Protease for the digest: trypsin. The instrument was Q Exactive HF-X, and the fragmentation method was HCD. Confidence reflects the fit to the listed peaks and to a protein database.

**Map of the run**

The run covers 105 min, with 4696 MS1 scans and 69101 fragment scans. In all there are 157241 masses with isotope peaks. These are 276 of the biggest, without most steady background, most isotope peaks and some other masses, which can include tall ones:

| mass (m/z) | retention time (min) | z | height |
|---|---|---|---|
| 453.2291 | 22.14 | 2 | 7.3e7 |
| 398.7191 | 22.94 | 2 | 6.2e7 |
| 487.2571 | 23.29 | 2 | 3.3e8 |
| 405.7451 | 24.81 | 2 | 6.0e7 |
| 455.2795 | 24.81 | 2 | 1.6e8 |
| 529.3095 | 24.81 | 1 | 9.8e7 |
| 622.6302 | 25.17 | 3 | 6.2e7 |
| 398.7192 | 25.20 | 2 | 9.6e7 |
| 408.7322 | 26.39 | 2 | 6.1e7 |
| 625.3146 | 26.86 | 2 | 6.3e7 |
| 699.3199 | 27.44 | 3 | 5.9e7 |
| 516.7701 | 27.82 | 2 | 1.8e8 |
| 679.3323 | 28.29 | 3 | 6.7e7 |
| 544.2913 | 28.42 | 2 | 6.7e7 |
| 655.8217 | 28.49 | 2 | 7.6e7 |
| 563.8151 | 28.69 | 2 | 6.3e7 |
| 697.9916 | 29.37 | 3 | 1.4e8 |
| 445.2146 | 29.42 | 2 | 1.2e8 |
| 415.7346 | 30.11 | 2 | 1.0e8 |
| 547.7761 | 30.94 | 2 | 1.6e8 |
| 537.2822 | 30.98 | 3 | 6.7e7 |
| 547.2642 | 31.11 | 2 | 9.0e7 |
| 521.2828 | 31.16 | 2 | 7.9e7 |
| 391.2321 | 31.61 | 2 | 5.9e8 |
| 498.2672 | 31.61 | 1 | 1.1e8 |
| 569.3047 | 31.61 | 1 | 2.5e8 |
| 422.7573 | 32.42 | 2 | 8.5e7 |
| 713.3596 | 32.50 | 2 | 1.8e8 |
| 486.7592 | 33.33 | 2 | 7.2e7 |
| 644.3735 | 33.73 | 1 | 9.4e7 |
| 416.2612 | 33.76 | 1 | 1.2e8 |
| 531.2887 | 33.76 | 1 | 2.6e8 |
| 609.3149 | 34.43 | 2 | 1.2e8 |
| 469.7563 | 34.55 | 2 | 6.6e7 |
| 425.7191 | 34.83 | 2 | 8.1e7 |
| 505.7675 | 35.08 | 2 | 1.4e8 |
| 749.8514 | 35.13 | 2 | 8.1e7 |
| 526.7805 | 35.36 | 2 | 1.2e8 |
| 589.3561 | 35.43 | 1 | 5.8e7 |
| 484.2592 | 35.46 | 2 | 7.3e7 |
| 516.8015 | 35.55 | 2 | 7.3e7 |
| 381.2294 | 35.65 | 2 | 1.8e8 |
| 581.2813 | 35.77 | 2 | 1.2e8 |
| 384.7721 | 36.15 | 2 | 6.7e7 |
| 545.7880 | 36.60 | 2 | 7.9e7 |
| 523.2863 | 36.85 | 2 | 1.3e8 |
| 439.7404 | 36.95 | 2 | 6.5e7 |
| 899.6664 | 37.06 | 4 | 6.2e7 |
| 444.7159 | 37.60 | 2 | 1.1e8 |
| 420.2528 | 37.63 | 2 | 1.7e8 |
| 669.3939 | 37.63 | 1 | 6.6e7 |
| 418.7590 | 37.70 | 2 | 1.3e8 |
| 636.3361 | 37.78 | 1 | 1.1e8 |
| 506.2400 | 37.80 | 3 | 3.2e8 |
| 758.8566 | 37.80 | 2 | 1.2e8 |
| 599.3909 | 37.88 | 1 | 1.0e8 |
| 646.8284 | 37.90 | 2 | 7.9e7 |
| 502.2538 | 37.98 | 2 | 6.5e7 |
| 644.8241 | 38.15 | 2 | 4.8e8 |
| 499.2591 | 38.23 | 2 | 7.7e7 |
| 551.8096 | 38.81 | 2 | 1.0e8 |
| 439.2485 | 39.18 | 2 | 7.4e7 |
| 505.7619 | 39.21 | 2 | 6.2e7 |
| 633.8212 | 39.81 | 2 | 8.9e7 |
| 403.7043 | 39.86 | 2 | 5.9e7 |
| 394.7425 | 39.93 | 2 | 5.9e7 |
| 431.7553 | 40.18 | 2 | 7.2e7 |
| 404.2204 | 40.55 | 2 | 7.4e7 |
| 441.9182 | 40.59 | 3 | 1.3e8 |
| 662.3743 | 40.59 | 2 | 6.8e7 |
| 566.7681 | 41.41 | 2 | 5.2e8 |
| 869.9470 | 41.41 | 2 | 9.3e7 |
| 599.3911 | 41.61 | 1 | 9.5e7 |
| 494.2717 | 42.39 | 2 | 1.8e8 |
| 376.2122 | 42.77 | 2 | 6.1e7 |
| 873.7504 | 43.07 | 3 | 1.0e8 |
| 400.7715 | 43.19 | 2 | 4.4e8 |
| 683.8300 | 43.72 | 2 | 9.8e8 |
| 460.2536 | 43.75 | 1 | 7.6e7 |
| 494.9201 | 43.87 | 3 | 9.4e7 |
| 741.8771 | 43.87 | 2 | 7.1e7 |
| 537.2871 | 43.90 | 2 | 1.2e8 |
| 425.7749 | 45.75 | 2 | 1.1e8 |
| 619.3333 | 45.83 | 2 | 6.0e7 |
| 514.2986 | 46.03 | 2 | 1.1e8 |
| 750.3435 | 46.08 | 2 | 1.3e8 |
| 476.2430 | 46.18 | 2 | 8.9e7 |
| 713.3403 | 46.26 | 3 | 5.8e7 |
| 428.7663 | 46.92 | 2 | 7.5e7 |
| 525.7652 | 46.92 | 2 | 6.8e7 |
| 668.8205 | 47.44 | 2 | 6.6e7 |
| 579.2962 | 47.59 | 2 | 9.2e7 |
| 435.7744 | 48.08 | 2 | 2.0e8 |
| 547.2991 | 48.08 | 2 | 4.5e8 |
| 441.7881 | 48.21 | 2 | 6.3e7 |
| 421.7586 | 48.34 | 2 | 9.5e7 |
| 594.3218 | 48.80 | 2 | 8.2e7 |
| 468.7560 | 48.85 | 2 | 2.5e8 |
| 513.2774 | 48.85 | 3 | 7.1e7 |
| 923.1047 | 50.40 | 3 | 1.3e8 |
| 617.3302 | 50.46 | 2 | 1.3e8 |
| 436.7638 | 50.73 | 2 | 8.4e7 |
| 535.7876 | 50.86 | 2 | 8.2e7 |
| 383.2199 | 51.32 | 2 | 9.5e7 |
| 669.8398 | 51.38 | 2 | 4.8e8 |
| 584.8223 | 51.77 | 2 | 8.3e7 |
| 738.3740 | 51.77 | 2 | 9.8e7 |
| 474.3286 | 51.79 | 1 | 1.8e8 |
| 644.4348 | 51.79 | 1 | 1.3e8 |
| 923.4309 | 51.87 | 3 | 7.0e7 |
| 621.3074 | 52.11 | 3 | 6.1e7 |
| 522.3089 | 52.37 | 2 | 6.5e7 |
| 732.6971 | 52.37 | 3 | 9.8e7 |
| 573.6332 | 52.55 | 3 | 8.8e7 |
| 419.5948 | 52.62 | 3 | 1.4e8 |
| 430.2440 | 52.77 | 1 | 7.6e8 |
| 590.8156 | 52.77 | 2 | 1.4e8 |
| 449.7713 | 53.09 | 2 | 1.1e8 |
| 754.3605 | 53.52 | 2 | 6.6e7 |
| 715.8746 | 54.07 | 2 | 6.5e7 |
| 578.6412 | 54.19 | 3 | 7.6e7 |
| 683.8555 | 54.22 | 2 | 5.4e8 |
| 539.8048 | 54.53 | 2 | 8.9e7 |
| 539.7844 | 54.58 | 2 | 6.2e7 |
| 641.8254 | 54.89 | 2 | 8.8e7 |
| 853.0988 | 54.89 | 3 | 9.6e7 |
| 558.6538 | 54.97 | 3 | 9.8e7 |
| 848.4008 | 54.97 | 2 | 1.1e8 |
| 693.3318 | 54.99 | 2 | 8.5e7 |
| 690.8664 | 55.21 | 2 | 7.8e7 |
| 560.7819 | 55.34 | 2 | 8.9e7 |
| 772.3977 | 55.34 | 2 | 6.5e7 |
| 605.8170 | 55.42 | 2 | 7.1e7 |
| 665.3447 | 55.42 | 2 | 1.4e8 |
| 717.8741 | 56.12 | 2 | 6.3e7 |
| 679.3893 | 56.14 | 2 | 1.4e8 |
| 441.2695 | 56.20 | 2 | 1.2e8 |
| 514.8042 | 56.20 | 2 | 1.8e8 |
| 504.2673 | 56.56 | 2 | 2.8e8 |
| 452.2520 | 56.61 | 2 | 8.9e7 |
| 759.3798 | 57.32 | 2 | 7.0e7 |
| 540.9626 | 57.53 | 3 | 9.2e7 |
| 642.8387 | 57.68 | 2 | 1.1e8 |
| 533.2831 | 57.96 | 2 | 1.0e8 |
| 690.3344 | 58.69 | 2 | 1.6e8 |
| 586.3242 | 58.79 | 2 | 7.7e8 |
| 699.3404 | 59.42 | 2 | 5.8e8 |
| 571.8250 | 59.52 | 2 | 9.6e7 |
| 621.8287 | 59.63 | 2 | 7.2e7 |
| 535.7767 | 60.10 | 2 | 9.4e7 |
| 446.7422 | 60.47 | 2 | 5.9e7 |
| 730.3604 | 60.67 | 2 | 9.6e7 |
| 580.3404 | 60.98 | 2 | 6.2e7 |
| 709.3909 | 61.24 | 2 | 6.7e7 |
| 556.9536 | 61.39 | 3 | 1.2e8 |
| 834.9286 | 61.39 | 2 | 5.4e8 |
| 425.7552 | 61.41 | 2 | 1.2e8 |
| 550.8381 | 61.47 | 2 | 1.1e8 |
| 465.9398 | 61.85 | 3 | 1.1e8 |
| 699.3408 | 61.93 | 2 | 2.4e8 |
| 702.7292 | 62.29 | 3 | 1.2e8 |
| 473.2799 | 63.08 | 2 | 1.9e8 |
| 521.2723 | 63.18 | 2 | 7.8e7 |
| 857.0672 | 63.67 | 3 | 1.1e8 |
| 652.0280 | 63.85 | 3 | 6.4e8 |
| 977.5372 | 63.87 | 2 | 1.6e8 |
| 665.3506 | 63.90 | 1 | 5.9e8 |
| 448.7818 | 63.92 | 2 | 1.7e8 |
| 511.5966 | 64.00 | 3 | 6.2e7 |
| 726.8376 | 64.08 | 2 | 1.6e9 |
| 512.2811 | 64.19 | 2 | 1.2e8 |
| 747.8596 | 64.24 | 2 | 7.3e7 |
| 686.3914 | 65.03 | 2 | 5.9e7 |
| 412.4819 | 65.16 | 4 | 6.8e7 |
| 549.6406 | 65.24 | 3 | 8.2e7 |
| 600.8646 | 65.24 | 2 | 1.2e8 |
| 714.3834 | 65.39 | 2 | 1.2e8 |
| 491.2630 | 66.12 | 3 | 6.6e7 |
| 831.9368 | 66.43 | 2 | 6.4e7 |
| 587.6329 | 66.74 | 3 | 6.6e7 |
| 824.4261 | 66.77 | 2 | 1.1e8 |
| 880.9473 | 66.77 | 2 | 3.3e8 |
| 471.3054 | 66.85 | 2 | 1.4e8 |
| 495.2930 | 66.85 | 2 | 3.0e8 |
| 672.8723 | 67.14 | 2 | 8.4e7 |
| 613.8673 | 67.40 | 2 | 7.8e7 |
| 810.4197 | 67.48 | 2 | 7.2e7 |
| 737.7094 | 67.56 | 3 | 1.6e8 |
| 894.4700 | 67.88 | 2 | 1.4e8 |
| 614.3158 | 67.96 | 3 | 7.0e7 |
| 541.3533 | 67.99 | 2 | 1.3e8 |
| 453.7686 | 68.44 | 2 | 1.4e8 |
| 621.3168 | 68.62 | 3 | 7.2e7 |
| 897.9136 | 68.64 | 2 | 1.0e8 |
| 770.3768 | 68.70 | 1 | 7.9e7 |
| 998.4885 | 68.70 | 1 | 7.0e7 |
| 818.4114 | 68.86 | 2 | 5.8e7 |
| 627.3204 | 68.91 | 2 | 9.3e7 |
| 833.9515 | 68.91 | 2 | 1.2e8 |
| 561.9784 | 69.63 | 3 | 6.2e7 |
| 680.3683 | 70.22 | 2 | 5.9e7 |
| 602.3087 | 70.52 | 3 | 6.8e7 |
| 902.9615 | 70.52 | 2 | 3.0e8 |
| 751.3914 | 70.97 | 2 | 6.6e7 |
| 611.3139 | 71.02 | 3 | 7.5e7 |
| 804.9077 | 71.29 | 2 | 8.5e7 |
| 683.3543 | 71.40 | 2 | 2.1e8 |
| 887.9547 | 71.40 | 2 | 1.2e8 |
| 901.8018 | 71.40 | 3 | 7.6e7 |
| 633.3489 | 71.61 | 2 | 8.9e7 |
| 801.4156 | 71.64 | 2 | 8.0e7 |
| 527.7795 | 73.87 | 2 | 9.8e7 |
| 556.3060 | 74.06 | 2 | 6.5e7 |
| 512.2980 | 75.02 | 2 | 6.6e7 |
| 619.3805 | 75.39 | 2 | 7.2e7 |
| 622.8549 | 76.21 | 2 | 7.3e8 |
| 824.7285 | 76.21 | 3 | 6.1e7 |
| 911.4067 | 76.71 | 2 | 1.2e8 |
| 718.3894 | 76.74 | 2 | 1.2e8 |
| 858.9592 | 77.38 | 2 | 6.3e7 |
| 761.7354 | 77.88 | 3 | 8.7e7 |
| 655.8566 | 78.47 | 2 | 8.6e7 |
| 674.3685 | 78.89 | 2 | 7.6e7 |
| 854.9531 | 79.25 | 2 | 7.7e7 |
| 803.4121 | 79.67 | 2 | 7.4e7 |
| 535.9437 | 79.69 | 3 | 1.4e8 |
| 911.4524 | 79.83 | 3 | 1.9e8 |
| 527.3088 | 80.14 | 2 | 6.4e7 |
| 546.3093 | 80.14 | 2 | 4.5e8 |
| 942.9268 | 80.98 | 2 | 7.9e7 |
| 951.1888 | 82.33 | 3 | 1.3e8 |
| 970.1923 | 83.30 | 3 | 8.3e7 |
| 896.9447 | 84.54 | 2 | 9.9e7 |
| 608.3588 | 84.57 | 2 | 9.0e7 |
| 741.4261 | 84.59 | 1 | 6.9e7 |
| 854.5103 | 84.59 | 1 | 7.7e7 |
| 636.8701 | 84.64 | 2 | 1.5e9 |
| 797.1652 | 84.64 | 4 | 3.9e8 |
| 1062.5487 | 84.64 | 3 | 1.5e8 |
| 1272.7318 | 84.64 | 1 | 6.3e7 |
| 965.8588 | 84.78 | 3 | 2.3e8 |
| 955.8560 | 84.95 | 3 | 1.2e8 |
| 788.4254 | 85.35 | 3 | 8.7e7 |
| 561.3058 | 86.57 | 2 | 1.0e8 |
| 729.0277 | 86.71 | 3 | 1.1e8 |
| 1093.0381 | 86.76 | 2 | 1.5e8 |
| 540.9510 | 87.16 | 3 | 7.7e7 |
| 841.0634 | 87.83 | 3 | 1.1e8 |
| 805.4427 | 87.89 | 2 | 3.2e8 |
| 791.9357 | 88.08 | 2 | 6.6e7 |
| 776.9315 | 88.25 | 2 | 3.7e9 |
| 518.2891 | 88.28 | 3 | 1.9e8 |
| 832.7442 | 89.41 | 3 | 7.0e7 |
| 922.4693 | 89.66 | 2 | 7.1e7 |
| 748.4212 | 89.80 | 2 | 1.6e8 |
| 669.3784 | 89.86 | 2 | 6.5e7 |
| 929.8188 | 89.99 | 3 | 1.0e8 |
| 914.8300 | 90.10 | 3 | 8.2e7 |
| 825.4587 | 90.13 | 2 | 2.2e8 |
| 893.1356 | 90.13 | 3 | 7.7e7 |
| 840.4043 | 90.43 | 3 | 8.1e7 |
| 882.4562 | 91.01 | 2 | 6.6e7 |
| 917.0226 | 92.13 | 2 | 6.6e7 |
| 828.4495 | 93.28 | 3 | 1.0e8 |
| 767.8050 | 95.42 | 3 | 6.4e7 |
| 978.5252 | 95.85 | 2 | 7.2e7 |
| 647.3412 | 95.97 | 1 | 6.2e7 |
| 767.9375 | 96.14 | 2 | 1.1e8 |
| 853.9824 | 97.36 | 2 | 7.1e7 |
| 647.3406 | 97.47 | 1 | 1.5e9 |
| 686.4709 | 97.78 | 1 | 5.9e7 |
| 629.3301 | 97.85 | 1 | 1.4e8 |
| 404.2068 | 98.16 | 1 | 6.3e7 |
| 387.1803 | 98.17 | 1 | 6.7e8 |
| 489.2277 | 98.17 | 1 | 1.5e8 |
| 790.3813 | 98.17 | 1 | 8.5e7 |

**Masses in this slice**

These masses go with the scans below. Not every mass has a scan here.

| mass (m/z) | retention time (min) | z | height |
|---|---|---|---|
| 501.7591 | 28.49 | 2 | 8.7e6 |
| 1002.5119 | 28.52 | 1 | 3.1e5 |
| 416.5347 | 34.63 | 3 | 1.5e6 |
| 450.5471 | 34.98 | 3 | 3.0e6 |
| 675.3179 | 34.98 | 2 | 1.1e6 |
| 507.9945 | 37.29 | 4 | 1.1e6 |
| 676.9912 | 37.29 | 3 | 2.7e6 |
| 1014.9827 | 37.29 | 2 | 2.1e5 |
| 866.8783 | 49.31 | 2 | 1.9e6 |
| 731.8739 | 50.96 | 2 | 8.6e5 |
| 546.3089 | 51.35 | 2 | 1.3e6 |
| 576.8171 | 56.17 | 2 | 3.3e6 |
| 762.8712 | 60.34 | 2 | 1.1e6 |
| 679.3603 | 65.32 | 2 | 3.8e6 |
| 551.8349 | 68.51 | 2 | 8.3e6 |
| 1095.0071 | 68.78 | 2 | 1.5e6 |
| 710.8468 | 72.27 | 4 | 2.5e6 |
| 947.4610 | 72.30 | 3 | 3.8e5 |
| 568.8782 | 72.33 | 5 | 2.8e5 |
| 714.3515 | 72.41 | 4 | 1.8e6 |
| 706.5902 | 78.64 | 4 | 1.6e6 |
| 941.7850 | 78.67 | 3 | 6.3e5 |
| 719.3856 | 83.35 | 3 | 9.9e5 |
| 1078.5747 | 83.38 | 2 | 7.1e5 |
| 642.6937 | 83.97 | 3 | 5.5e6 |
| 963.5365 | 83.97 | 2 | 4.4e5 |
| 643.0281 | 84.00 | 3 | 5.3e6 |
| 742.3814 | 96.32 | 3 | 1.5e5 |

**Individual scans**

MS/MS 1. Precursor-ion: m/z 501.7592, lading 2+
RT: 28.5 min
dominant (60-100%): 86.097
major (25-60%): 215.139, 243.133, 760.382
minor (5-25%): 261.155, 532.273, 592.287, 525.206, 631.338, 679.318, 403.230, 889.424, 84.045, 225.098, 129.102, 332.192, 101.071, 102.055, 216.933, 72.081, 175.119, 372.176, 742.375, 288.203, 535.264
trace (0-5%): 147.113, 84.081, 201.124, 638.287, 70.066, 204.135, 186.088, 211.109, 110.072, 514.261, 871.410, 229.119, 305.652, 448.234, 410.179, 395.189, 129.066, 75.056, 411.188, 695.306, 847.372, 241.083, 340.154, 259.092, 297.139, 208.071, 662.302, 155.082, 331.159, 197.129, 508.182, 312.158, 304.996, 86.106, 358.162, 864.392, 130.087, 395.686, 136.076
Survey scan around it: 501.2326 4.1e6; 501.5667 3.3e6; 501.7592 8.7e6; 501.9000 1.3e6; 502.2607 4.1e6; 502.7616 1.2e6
Assignments: 72.081 [imm V] | 84.045 [imm E-H2O] | 84.081 [imm K-NH3] | 86.097 [imm L/I] | 101.071 [internal-AG-CO] | 102.055 [imm E] | 129.066 [internal-AG] | 129.102 [y1-H2O] | 130.087 [y1-NH3] | 147.113 [y1] | 186.088 [internal-AGG] | 201.124 [internal-EV-CO] | 204.135 [y2] | 211.109 [internal-EV-H2O] | 215.139 [a2] | 229.119 [internal-EV] | 241.083 [internal-EE-H2O] | 243.133 [b2] | 259.092 [internal-EE] | 261.155 [y3] | 332.192 [y4] | 358.162 [internal-EEV] | 372.176 [b3] | 403.230 [y5] | 514.261 [y6-H2O] | 532.273 [y6] | 631.338 [y7] | 760.382 [y8] | 871.410 [y9-H2O] | 889.424 [y9]
Plausible peptides:
#1 LEEVEAAGGK [99%]

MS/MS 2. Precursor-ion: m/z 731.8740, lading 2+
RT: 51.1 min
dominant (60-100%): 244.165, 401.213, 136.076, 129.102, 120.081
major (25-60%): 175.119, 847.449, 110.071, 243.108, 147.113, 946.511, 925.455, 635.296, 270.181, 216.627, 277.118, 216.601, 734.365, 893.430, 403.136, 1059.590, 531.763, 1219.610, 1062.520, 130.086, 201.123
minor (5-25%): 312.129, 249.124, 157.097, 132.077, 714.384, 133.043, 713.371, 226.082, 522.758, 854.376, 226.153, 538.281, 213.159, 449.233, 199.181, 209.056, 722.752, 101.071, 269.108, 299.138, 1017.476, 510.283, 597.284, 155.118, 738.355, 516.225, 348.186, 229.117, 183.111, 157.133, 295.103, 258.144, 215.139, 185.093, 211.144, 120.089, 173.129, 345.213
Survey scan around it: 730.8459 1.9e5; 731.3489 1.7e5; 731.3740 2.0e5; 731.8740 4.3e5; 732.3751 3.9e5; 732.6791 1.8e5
Assignments: 101.071 [imm Q] | 129.102 [y1-H2O] | 130.086 [y1-NH3] | 133.043 [imm C(cam)] | 147.113 [y1] | 226.082 [b2-NH3] | 243.108 [b2] | 270.181 [internal-LVG] | 348.186 [y4] | 403.136 [b3] | 449.233 [y5] | 516.225 [b4] | 597.284 [b5-H2O] | 635.296 [y7] | 734.365 [y8] | 847.449 [y9] | 946.511 [y10] | 1059.590 [y11]
Plausible peptides:
#1 NQC(cam)IVLVGETGSGK with an M+1 precursor [99%]

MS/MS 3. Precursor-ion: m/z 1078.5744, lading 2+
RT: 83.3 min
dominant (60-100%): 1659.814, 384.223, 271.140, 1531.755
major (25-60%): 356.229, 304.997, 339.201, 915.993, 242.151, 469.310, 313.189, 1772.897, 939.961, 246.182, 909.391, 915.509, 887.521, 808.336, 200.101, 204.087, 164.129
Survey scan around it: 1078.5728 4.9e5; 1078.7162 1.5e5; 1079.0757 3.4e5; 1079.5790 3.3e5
Assignments: 200.101 [internal-AQ] | 242.151 [b3] | 246.182 [y2] | 271.140 [internal-GAAA] | 313.189 [b4] | 356.229 [a5] | 384.223 [b5] | 887.521 [y8] | 1531.755 [y14] | 1659.814 [y16] | 1772.897 [y17]
Plausible peptides:
#1 LGAAALGADDTNAQVMLLNAVK [90%]

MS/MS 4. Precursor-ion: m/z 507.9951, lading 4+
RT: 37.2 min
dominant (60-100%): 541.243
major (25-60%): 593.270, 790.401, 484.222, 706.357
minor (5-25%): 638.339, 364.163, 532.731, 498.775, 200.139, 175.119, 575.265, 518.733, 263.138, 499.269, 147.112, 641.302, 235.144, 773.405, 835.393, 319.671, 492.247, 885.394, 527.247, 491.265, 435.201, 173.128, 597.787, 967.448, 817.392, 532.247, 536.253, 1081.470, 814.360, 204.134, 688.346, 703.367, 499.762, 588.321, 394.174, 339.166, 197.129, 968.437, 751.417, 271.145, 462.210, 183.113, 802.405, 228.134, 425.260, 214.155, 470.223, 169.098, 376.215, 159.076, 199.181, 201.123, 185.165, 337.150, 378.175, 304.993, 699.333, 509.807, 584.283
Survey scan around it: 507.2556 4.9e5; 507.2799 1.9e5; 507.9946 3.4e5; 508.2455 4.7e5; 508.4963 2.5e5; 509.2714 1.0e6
Assignments: 147.112 [y1] | 159.076 [b2] | 200.139 [internal-NI-CO] | 204.134 [y2] | 228.134 [internal-NI] | 339.166 [b6-H2O++] | 364.163 [y3] | 435.201 [y4] | 484.222 [b9++] | 532.731 [b10-NH3++] | 536.253 [y5] | 541.243 [b10++] | 575.265 [y6-H2O] | 593.270 [y6] | 597.787 [b11++] | 688.346 [y7-H2O] | 706.357 [y7] | 817.392 [y8-H2O] | 835.393 [y8] | 967.448 [b9] | 1081.470 [b10]
Plausible peptides:
#1 TGVHHYTGNNIELGTAC(cam)GK [99%]

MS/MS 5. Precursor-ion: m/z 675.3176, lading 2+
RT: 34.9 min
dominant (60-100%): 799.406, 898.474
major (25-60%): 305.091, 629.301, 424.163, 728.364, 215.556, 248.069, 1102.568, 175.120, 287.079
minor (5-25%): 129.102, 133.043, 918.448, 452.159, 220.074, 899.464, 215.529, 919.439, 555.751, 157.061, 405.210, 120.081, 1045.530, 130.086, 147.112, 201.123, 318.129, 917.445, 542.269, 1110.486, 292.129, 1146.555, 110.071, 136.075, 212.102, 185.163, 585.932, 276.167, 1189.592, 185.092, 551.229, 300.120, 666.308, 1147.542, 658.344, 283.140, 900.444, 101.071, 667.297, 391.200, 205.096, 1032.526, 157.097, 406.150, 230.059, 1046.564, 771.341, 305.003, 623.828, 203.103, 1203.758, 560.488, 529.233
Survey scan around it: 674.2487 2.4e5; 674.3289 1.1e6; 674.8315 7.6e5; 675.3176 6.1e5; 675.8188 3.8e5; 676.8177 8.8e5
Assignments: 110.071 [imm H] | 120.081 [imm F] | 133.043 [a1] | 175.120 [y1] | 205.096 [internal-GF] | 220.074 [a2] | 230.059 [b2-H2O] | 248.069 [b2] | 287.079 [b3-H2O] | 292.129 [internal-SGF] | 305.091 [b3] | 391.200 [y7-H2O++] | 405.210 [y3] | 424.163 [a4] | 452.159 [b4] | 542.269 [y4] | 551.229 [b5] | 629.301 [y5] | 666.308 [p-H2O++] | 728.364 [y6] | 799.406 [y7] | 898.474 [y8] | 1045.530 [y9] | 1102.568 [y10] | 1189.592 [y11]
Plausible peptides:
#1 C(cam)SGFVAVSHTER [99%]

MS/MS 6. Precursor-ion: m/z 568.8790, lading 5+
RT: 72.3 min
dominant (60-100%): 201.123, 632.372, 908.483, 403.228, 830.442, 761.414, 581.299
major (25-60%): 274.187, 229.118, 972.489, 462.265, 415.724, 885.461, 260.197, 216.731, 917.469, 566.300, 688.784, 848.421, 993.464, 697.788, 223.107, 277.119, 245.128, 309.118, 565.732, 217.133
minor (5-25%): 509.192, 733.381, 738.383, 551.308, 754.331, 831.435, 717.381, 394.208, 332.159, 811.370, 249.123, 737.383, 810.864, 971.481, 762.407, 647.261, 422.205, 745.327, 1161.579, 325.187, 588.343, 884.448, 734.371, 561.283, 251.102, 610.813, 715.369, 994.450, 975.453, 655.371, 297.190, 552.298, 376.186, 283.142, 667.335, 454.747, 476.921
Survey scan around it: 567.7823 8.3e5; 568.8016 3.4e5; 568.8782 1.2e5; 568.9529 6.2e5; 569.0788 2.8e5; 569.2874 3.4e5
Assignments: 274.187 [y2] | 403.228 [y3] | 509.192 [b8++] | 561.283 [y9++] | 565.732 [b9++] | 566.300 [y4] | 610.813 [y10++] | 647.261 [b10++] | 667.335 [y5] | 688.784 [b11-H2O++] | 697.788 [b11++] | 745.327 [b12-H2O++] | 754.331 [b12++] | 810.864 [b13++] | 811.370 [b13++ isotope] | 975.453 [y8-H2O] | 993.464 [y8] | 1161.579 [y19++]
Plausible peptides:
#1 C(cam)KDDEMTHLYTLIVKPDNTYEVR [99%]

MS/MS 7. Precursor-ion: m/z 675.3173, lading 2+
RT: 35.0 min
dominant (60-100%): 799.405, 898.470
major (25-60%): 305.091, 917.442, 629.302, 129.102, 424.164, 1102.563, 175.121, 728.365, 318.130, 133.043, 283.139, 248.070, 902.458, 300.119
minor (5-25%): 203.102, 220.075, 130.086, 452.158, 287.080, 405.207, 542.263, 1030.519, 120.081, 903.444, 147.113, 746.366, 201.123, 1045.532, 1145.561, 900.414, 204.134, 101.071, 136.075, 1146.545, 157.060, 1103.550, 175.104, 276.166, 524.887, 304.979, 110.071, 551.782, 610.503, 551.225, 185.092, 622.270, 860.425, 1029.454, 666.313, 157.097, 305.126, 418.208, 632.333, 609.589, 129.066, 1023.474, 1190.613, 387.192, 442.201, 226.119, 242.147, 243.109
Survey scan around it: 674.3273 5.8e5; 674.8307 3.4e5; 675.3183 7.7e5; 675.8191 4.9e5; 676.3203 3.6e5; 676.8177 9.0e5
The same precursor as scan 5 and at about the same time. The peaks in common include scan 5's y3, y4, y5, y6, y7, y8, y9 and y10.
Assignments: 110.071 [imm H] | 120.081 [imm F] | 133.043 [a1] | 175.121 [y1] | 220.075 [a2] | 248.070 [b2] | 287.080 [b3-H2O] | 305.091 [b3] | 387.192 [y3-H2O] | 405.207 [y3] | 424.164 [a4] | 452.158 [b4] | 542.263 [y4] | 551.225 [b5] | 551.782 [y10++] | 622.270 [b6] | 629.302 [y5] | 666.313 [p-H2O++] | 728.365 [y6] | 799.405 [y7] | 898.470 [y8] | 1045.532 [y9] | 1102.563 [y10]
Plausible peptides:
#1 C(cam)SGFVAVSHTER [99%]

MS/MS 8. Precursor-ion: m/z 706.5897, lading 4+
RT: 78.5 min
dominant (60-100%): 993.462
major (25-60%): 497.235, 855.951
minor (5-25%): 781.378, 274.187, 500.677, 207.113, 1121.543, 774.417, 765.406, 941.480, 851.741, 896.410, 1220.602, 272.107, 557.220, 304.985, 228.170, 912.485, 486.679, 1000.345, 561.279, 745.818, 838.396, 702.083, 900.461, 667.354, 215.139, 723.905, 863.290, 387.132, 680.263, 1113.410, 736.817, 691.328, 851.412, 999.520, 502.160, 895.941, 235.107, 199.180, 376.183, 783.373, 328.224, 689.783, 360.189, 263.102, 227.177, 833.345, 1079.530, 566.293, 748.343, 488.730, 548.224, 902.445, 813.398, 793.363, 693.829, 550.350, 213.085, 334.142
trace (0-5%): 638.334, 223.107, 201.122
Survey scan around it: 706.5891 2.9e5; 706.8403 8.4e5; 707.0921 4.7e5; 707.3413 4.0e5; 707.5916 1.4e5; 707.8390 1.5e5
Against scan 6, the neutral mass is about 17.03 Da lighter. Shared peaks include scan 6's y2, y4, y8 and y9++. Moved by the same mass, divided by the ion's charge: that scan's b8++ to 500.677, b9++ to 557.220, b12++ to 745.818.
Assignments: 199.180 [internal-LI-CO] | 213.085 [internal-PD] | 215.139 [internal-TL] | 227.177 [internal-LI] | 228.170 [internal-VK] | 272.107 [b2] | 274.187 [y2] | 328.224 [internal-TLI] | 387.132 [b3] | 497.235 [y8++] | 500.677 [b8++] | 502.160 [b4] | 557.220 [b9++] | 561.279 [y9++] | 566.293 [y4] | 667.354 [y11++] | 680.263 [b11-H2O++] | 702.083 [p-H2O++++] | 723.905 [y12++] | 736.817 [b12-H2O++] | 745.818 [b12++] | 774.417 [y13++] | 781.378 [y6] | 793.363 [b13-H2O++] | 851.412 [y21+++] | 851.741 [y21+++ isotope] | 855.951 [y14++] | 863.290 [b7] | 896.410 [y7] | 912.485 [y15++] | 993.462 [y8] | 1000.345 [b8] | 1121.543 [y9]
Plausible peptides:
#1 C(pyrocam)KDDEMTHLYTLIVKPDNTYEVR [75%]
#2 something unlisted [25%]

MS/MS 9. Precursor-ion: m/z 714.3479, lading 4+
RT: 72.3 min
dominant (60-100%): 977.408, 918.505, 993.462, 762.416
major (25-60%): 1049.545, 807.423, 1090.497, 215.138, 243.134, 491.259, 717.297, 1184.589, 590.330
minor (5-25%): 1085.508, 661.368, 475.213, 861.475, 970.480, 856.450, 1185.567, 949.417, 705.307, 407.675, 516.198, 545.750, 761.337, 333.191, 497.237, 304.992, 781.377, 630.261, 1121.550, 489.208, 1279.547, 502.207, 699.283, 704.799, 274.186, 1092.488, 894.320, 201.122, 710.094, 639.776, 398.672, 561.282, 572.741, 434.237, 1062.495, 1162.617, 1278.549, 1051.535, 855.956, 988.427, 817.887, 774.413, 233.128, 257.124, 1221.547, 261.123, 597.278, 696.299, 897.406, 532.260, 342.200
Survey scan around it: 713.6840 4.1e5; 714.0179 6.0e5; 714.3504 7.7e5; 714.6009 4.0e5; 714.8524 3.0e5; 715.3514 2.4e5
Assignments: 274.186 [y2] | 497.237 [y8++] | 516.198 [b8++] | 561.282 [y9++] | 572.741 [b9++] | 704.799 [b11++] | 710.094 [p-NH3++++] | 761.337 [b12++] | 774.413 [y13++] | 781.377 [y6] | 817.887 [b13++] | 855.956 [y14++] | 856.450 [y14++ isotope] | 894.320 [b7] | 993.462 [y8] | 1085.508 [b18-H2O++] | 1121.550 [y9]
Plausible peptides:
#1 C(cam)KD(me)DEMTHLYTLIVKPDNTYEVR [30%]
#2 C(cam)KDD(me)EMTHLYTLIVKPDNTYEVR [30%]
#3 C(cam)KDDE(me)MTHLYTLIVKPDNTYEVR [20%]
#4 C(cam)K(me)DDEMTHLYTLIVKPDNTYEVR [5%]
Positional isomers that this scan does not fully resolve.

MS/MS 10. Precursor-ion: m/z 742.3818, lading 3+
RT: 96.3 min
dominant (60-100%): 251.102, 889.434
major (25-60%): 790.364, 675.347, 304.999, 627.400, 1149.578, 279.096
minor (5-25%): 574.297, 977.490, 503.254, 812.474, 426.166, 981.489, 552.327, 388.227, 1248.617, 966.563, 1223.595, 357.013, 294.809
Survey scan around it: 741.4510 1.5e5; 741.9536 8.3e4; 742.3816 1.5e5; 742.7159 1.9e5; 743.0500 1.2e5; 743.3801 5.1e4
Assignments: 251.102 [a2] | 279.096 [b2] | 388.227 [y3] | 426.166 [b3] | 503.254 [y4] | 574.297 [y5] | 675.347 [y6] | 790.364 [y7] | 889.434 [y8] | 977.490 [b9] | 1149.578 [y10] | 1223.595 [b11]
Plausible peptides:
#1 DYFPAVNGIVFIVDTADVNR [99%]

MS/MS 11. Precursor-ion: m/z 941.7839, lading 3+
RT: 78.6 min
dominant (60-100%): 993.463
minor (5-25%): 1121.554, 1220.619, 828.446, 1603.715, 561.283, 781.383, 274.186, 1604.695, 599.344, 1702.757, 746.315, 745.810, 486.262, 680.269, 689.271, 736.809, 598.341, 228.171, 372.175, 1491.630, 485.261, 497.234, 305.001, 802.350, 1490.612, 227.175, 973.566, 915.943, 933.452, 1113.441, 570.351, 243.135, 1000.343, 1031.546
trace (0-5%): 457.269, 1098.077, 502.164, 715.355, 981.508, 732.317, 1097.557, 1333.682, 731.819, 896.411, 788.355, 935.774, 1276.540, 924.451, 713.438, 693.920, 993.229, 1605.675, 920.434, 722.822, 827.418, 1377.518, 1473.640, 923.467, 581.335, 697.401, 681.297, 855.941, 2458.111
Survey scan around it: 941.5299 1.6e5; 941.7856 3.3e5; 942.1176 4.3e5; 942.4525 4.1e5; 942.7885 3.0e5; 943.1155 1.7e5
Relative to scan 6, this peptide measures about 17.03 Da lighter. Recurring here: that scan's y2, y8 and y9++. Shifted by that mass, divided by the ion's charge: that scan's b11++ to 689.271, b12++ to 745.810, b13++ to 802.350.
Assignments: 227.175 [internal-LI] | 228.171 [internal-VK] | 274.186 [y2] | 497.234 [y8++] | 502.164 [b4] | 561.283 [y9++] | 680.269 [b11-H2O++] | 689.271 [b11++] | 736.809 [b12-H2O++] | 745.810 [b12++] | 746.315 [b12++ isotope] | 781.383 [y6] | 802.350 [b13++] | 855.941 [y14++] | 896.411 [y7] | 915.943 [b15++] | 935.774 [p-H2O+++] | 993.463 [y8] | 1000.343 [b8] | 1031.546 [y17++] | 1113.441 [b9] | 1121.554 [y9] | 1220.619 [y10] | 1377.518 [b11] | 1490.612 [b12] | 1603.715 [b13] | 1702.757 [b14]
Plausible peptides:
#1 C(pyrocam)KDDEMTHLYTLIVKPDNTYEVR [70%]
#2 something unlisted [30%]

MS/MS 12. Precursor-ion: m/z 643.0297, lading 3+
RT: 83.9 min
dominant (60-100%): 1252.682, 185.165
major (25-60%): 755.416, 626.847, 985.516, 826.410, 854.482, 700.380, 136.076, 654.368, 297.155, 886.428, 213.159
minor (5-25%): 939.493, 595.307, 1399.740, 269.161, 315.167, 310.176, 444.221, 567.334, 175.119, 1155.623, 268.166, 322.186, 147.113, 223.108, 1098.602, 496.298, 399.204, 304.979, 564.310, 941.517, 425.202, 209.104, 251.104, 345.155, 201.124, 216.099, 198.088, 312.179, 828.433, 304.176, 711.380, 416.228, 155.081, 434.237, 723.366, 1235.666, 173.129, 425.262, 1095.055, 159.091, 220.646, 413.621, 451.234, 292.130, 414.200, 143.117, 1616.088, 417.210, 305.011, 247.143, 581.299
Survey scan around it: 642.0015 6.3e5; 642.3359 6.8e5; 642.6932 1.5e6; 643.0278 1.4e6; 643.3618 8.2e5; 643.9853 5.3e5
Assignments: 155.081 [internal-PG] | 173.129 [internal-TV-CO] | 175.119 [y1] | 185.165 [a2] | 198.088 [internal-GGT-H2O] | 201.124 [internal-TV] | 213.159 [b2] | 216.099 [internal-GGT] | 247.143 [internal-VF] | 268.166 [internal-PGL] | 312.179 [y2] | 315.167 [internal-VGGT] | 322.186 [internal-ALH] | 399.204 [internal-PGLM] | 425.262 [y3] | 496.298 [y4] | 567.334 [y5] | 626.847 [y12++] | 654.368 [y6] | 700.380 [y13++] | 755.416 [y7] | 854.482 [y8] | 985.516 [y9] | 1098.602 [y10] | 1155.623 [y11] | 1235.666 [y12-NH3] | 1252.682 [y12] | 1399.740 [y13]
Plausible peptides:
#1 IVGGTVFPGLMVTSAALHR with an M+1 precursor [99%]

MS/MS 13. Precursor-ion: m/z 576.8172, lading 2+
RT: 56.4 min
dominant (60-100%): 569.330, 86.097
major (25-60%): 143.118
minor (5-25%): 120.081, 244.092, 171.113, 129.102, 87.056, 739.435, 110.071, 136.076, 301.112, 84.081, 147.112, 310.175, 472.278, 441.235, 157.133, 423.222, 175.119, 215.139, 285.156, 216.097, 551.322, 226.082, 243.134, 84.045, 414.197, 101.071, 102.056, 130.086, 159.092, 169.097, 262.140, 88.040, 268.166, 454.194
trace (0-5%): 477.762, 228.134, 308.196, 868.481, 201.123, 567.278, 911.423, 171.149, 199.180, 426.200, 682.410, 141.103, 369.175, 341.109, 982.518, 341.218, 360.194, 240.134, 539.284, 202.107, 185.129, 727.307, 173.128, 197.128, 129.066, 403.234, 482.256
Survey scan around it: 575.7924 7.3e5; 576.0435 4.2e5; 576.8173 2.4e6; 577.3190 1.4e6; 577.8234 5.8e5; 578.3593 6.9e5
Assignments: 84.045 [imm E-H2O] | 84.081 [imm K-NH3] | 86.097 [imm L/I] | 87.056 [imm N] | 88.040 [imm D] | 102.056 [imm E] | 129.102 [y1-H2O] | 130.086 [y1-NH3] | 143.118 [a2] | 147.112 [y1] | 171.113 [b2] | 216.097 [internal-NE-CO] | 226.082 [internal-NE-H2O] | 228.134 [internal-LN] | 244.092 [internal-NE] | 262.140 [y2] | 268.166 [internal-GIP] | 285.156 [b3] | 301.112 [internal-NEG] | 308.196 [internal-IPP] | 414.197 [b4] | 423.222 [internal-PPLD] | 454.194 [b5-NH3] | 472.278 [y4] | 551.322 [y5-H2O] | 567.278 [b6-NH3] | 569.330 [y5] | 682.410 [y6] | 739.435 [y7] | 868.481 [y8] | 982.518 [y9]
Plausible peptides:
#1 GLNEGIPPLDK [99%]

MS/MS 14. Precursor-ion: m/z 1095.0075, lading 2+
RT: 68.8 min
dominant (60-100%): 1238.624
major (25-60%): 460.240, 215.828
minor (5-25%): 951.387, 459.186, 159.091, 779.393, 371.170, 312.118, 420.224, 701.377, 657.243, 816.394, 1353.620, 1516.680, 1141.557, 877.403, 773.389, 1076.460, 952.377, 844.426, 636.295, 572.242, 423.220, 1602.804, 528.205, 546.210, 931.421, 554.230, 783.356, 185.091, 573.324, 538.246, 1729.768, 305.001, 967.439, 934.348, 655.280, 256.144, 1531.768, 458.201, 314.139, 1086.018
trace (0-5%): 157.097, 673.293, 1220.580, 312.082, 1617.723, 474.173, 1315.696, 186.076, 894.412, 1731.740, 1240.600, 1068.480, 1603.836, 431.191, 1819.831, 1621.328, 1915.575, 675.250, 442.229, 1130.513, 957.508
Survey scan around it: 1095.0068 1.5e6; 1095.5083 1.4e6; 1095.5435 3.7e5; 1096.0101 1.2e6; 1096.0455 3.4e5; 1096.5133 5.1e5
Assignments: 157.097 [a2] | 159.091 [imm W] | 185.091 [b2] | 371.170 [b3] | 423.220 [internal-DPPL] | 442.229 [y4-H2O] | 458.201 [b4] | 460.240 [y4] | 554.230 [b5-H2O] | 572.242 [b5] | 655.280 [b6-H2O] | 673.293 [b6] | 931.421 [y9] | 934.348 [b8-NH3] | 951.387 [b8] | 1141.557 [y11] | 1238.624 [y12] | 1729.768 [b16]
Plausible peptides:
#1 SPWSNTYDPPLEDGAVPSEK [90%]

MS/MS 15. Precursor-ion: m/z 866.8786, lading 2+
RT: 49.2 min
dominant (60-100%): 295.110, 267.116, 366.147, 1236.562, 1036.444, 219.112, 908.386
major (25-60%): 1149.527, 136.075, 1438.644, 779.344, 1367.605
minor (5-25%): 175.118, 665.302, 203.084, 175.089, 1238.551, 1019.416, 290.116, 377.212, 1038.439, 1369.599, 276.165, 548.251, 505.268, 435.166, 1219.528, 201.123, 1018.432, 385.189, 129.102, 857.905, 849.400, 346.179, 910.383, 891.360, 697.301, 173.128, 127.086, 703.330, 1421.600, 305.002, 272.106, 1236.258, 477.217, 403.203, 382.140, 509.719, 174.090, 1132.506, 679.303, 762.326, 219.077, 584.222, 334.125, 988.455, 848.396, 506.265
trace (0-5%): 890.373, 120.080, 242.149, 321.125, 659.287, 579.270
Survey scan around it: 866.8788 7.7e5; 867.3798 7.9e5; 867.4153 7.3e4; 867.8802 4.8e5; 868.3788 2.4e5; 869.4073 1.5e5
Assignments: 136.075 [imm Y] | 173.128 [internal-SL-CO] | 175.089 [internal-MA-CO] | 175.118 [y1] | 201.123 [internal-SL] | 203.084 [internal-MA] | 219.077 [internal-MS] | 242.149 [internal-LQ] | 267.116 [a2] | 272.106 [internal-AMS-H2O] | 276.165 [y2] | 290.116 [internal-AMS] | 295.110 [b2] | 334.125 [internal-MAM] | 366.147 [b3] | 377.212 [y3] | 403.203 [internal-AMSL] | 505.268 [y4] | 509.719 [y8-H2O++] | 584.222 [b5] | 665.302 [y5] | 697.301 [b6] | 779.344 [y6] | 890.373 [y7-H2O] | 891.360 [y7-NH3] | 908.386 [y7] | 1018.432 [y8-H2O] | 1019.416 [y8-NH3] | 1036.444 [y8] | 1132.506 [y9-NH3] | 1149.527 [y9] | 1219.528 [y10-NH3] | 1236.562 [y10] | 1367.605 [y11] | 1421.600 [y12-NH3] | 1438.644 [y12]
Plausible peptides:
#1 YMAMSLQENC(cam)QTTR [99%]

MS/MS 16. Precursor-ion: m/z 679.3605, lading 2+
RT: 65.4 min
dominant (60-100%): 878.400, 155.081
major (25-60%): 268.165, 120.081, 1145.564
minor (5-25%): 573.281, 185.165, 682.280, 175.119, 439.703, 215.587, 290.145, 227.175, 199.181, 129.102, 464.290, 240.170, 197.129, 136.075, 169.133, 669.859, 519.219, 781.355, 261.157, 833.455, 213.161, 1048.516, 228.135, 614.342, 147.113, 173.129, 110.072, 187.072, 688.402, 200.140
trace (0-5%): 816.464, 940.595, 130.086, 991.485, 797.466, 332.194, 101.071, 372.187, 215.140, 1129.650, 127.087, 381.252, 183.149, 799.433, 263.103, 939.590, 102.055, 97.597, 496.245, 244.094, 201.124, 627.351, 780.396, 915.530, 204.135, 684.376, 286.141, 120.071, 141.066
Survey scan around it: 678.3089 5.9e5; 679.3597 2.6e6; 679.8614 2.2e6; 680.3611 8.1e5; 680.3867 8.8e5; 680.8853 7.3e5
Assignments: 127.087 [internal-PG-CO] | 136.075 [imm Y] | 155.081 [internal-PG] | 169.133 [internal-VP-CO] | 175.119 [y1] | 185.165 [a2] | 197.129 [internal-VP] | 213.161 [b2] | 268.165 [internal-PGL] | 290.145 [y2] | 439.703 [y8++] | 464.290 [internal-PGLPV] | 496.245 [y9++] | 519.219 [y5] | 573.281 [y11++] | 627.351 [internal-PGLPVY] | 682.280 [y6] | 781.355 [y7] | 878.400 [y8] | 991.485 [y9] | 1048.516 [y10] | 1145.564 [y11]
Plausible peptides:
#1 LVPGLPVYGGDDR [99%]

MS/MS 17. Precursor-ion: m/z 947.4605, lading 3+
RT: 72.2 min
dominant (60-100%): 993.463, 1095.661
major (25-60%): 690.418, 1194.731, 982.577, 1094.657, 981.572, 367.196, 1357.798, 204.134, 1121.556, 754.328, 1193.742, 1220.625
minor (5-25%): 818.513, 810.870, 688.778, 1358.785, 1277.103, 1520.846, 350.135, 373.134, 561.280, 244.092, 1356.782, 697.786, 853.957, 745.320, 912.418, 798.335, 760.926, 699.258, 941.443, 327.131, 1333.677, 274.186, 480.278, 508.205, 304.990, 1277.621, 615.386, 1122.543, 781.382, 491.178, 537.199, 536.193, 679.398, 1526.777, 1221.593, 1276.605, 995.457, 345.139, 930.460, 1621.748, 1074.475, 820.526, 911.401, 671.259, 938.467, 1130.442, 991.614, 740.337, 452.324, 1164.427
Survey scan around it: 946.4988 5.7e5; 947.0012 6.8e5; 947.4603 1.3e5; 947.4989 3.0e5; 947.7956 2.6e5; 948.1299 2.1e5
Same neutral mass as scan 6, in a different charge state and at about the same time. Recurring here: scan 6's b11++, b12++, b13++, y2, y8 and y9++.
Assignments: 274.186 [y2] | 327.131 [internal-PDN] | 508.205 [internal-NTYE] | 561.280 [y9++] | 688.778 [b11-H2O++] | 697.786 [b11++] | 745.320 [b12-H2O++] | 754.328 [b12++] | 781.382 [y6] | 810.870 [b13++] | 941.443 [p-H2O+++] | 993.463 [y8] | 1121.556 [y9] | 1220.625 [y10] | 1276.605 [y21++] | 1277.103 [y21++ isotope]
Plausible peptides:
#1 C(cam)KDDEMTHLYTLIVKPDNTYEVR [90%]

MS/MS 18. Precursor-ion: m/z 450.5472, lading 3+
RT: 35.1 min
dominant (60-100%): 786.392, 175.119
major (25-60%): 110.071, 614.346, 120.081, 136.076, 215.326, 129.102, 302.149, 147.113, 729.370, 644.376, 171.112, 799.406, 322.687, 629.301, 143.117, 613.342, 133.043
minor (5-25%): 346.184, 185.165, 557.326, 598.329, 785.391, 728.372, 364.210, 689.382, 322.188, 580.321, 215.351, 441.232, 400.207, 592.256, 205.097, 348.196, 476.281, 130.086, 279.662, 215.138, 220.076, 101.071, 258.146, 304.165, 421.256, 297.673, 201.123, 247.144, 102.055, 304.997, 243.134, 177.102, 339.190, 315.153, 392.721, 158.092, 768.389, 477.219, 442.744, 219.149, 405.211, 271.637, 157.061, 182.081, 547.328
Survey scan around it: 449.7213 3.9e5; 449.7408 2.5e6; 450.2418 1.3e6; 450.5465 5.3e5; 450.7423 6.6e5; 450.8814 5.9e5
The same neutral mass as scan 7, in a different charge state and at about the same time. Recurring here: that scan's y1, y3, y5, y6 and y7.
Assignments: 102.055 [imm E] | 110.071 [imm H] | 120.081 [imm F] | 133.043 [a1] | 158.092 [y1-NH3] | 175.119 [y1] | 220.076 [a2] | 258.146 [internal-AVS] | 271.637 [y4++] | 304.165 [y2] | 315.153 [y5++] | 400.207 [y7++] | 405.211 [y3] | 441.232 [y8-NH3++] | 629.301 [y5] | 728.372 [y6] | 799.406 [y7]
Plausible peptides:
#1 C(cam)SGFVAVSHTER [99%]

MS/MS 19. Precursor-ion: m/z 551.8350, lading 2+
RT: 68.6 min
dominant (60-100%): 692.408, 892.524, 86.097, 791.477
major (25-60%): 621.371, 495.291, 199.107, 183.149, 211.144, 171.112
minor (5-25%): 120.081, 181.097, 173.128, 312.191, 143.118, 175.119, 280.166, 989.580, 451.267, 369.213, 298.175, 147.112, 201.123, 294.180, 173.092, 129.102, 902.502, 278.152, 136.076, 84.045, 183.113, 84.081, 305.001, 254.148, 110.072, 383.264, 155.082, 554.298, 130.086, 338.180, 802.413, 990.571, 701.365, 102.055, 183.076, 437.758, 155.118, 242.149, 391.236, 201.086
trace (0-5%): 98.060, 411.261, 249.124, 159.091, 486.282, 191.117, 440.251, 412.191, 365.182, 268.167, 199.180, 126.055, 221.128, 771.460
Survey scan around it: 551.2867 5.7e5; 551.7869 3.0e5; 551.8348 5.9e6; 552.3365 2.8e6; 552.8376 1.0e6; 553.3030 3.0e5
Assignments: 86.097 [imm L/I] | 136.076 [imm Y] | 143.118 [internal-VA-CO] | 171.112 [internal-VA] | 173.128 [internal-TV-CO] | 175.119 [y1] | 181.097 [internal-PT-H2O] | 183.113 [internal-TV-H2O] | 183.149 [a2] | 199.107 [internal-PT] | 201.123 [internal-TV] | 211.144 [b2] | 242.149 [internal-VAA] | 280.166 [internal-PTV-H2O] | 294.180 [b3-H2O] | 298.175 [internal-PTV] | 312.191 [b3] | 338.180 [y2] | 369.213 [internal-PTVA] | 383.264 [a4] | 411.261 [b4] | 437.758 [y8-H2O++] | 440.251 [internal-PTVAA] | 451.267 [y3] | 486.282 [y9-H2O++] | 495.291 [y9++] | 621.371 [y5] | 692.408 [y6] | 791.477 [y7] | 892.524 [y8] | 989.580 [y9]
Plausible peptides:
#1 LPTVAAVIYR [99%]

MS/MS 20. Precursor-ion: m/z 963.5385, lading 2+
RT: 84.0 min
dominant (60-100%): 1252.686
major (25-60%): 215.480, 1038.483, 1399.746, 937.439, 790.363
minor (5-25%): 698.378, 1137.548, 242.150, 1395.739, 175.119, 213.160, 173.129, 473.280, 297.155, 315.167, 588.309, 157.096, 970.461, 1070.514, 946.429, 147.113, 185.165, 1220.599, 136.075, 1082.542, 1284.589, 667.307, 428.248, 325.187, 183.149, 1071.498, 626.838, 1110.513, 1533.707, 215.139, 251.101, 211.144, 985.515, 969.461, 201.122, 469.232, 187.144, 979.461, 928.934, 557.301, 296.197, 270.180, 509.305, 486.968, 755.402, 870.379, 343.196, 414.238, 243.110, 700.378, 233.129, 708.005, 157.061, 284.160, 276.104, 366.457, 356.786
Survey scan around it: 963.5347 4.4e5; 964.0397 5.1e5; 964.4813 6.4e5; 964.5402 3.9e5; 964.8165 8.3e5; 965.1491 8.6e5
Assignments: 175.119 [y1] | 185.165 [a2] | 213.160 [b2] | 270.180 [b3] | 315.167 [internal-VGGT] | 343.196 [internal-SAAL] | 428.248 [b5] | 509.305 [b6-H2O] | 626.838 [y12++] | 700.378 [y13++] | 755.402 [y7] | 985.515 [y9] | 1252.686 [y12] | 1399.746 [y13]
Plausible peptides:
#1 IVGGTVFPGLMVTSAALHR [90%]

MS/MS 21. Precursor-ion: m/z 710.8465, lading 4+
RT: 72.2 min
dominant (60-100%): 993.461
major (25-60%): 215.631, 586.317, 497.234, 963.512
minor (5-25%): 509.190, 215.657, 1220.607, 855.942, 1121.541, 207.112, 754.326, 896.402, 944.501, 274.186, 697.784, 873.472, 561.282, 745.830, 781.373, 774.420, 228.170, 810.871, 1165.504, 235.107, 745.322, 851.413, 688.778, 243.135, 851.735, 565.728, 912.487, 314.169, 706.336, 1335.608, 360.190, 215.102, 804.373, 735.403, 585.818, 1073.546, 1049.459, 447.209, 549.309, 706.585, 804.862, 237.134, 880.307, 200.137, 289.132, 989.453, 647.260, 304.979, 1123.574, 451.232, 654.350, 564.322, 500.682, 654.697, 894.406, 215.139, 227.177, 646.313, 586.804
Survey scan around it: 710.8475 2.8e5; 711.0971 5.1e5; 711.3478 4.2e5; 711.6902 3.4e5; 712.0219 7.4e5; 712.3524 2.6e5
The same neutral mass as scan 6, at another charge and at about the same time. The peaks in common include scan 6's b9++, b10++, b11++, b12++, b13++, y2, y8 and y9++.
Assignments: 215.139 [internal-TL] | 228.170 [internal-VK] | 274.186 [y2] | 289.132 [b2] | 497.234 [y8++] | 500.682 [b8-NH3++] | 509.190 [b8++] | 561.282 [y9++] | 565.728 [b9++] | 647.260 [b10++] | 654.350 [y16+++] | 688.778 [b11-H2O++] | 697.784 [b11++] | 706.336 [p-H2O++++] | 706.585 [p-NH3++++] | 745.322 [b12-H2O++] | 745.830 [b12-NH3++] | 754.326 [b12++] | 774.420 [y13++] | 781.373 [y6] | 810.871 [b13++] | 851.413 [y21+++] | 855.942 [y14++] | 880.307 [b7] | 896.402 [y7] | 912.487 [y15++] | 993.461 [y8] | 1121.541 [y9] | 1220.607 [y10]
Plausible peptides:
#1 C(cam)KDDEMTHLYTLIVKPDNTYEVR [99%]

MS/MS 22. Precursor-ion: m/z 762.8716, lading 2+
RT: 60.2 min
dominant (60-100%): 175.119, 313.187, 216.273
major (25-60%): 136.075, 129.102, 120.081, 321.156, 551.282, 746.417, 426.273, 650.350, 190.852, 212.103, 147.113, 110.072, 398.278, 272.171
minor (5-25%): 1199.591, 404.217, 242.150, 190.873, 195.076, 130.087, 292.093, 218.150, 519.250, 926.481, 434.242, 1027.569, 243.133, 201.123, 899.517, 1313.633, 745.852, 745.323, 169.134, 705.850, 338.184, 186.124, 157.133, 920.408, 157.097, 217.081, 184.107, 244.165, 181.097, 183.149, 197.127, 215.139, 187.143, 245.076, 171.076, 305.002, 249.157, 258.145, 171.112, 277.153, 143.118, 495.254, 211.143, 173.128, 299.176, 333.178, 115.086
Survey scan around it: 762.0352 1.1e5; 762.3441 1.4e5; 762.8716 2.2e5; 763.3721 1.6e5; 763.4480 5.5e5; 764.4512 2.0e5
Assignments: 120.081 [imm F] | 129.102 [y1-H2O] | 130.087 [y1-NH3] | 136.075 [imm Y] | 147.113 [y1] | 184.107 [a2] | 195.076 [b2-NH3] | 201.123 [y2-NH3] | 212.103 [b2] | 218.150 [y2] | 404.217 [y4] | 551.282 [y5] | 650.350 [y6] | 705.850 [y13++] | 746.417 [y7-NH3] | 1199.591 [y11] | 1313.633 [y12]
Plausible peptides:
#1 NPNGDTYIVFGEAK [99%]

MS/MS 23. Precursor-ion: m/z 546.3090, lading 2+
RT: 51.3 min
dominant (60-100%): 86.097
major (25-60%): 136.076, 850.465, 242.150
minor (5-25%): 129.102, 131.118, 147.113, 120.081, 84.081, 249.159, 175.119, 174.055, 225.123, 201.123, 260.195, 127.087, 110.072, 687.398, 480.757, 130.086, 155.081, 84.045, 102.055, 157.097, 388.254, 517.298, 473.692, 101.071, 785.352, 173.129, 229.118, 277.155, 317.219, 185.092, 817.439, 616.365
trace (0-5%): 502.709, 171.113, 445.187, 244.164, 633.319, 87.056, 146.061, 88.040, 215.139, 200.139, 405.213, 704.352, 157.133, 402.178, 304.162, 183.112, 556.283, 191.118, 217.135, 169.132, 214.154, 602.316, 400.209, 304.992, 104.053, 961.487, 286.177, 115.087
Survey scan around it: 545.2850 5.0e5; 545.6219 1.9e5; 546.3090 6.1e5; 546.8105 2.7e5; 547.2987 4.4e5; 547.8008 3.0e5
Assignments: 84.045 [imm E-H2O] | 84.081 [imm K-NH3] | 86.097 [imm L/I] | 101.071 [imm Q] | 102.055 [imm E] | 129.102 [y1-H2O] | 130.086 [y1-NH3] | 136.076 [imm Y] | 147.113 [y1] | 171.113 [internal-AV] | 201.123 [internal-VE-CO] | 214.154 [a2] | 225.123 [b2-NH3] | 229.118 [internal-VE] | 242.150 [b2] | 260.195 [y2] | 317.219 [y3] | 388.254 [y4] | 405.213 [b3] | 480.757 [y9-H2O++] | 517.298 [y5] | 616.365 [y6] | 687.398 [y7] | 704.352 [b6] | 850.465 [y8] | 961.487 [y9-NH3]
Plausible peptides:
#1 LQYAVEAGLK [99%]

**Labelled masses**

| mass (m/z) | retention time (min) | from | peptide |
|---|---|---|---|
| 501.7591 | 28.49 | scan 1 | LEEVEAAGGK |
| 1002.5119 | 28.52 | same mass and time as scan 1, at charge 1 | LEEVEAAGGK |
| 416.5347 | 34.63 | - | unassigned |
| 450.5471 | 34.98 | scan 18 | C(cam)SGFVAVSHTER |
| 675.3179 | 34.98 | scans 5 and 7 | C(cam)SGFVAVSHTER |
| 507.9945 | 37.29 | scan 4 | TGVHHYTGNNIELGTAC(cam)GK |
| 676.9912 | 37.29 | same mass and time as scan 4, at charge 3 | TGVHHYTGNNIELGTAC(cam)GK |
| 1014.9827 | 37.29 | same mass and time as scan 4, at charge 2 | TGVHHYTGNNIELGTAC(cam)GK |
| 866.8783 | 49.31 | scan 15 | YMAMSLQENC(cam)QTTR |
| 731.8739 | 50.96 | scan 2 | NQC(cam)IVLVGETGSGK with an M+1 precursor |
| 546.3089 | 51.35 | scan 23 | LQYAVEAGLK |
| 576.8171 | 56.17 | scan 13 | GLNEGIPPLDK |
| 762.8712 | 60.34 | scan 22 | NPNGDTYIVFGEAK |
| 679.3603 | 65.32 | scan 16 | LVPGLPVYGGDDR |
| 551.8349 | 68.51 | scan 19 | LPTVAAVIYR |
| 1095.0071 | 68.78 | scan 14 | SPWSNTYDPPLEDGAVPSEK |
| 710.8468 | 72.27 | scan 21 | C(cam)KDDEMTHLYTLIVKPDNTYEVR |
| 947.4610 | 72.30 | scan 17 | C(cam)KDDEMTHLYTLIVKPDNTYEVR |
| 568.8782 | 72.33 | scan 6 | C(cam)KDDEMTHLYTLIVKPDNTYEVR |
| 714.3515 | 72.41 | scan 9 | C(cam)KD(me)DEMTHLYTLIVKPDNTYEVR (site uncertain) |
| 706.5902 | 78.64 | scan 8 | C(pyrocam)KDDEMTHLYTLIVKPDNTYEVR (uncertain) |
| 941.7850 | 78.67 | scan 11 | C(pyrocam)KDDEMTHLYTLIVKPDNTYEVR (uncertain) |
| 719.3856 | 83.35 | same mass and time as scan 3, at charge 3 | LGAAALGADDTNAQVMLLNAVK |
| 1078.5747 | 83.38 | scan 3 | LGAAALGADDTNAQVMLLNAVK |
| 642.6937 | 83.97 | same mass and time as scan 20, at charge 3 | IVGGTVFPGLMVTSAALHR |
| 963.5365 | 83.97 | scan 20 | IVGGTVFPGLMVTSAALHR |
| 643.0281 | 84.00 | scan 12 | IVGGTVFPGLMVTSAALHR with an M+1 precursor |
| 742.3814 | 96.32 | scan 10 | DYFPAVNGIVFIVDTADVNR |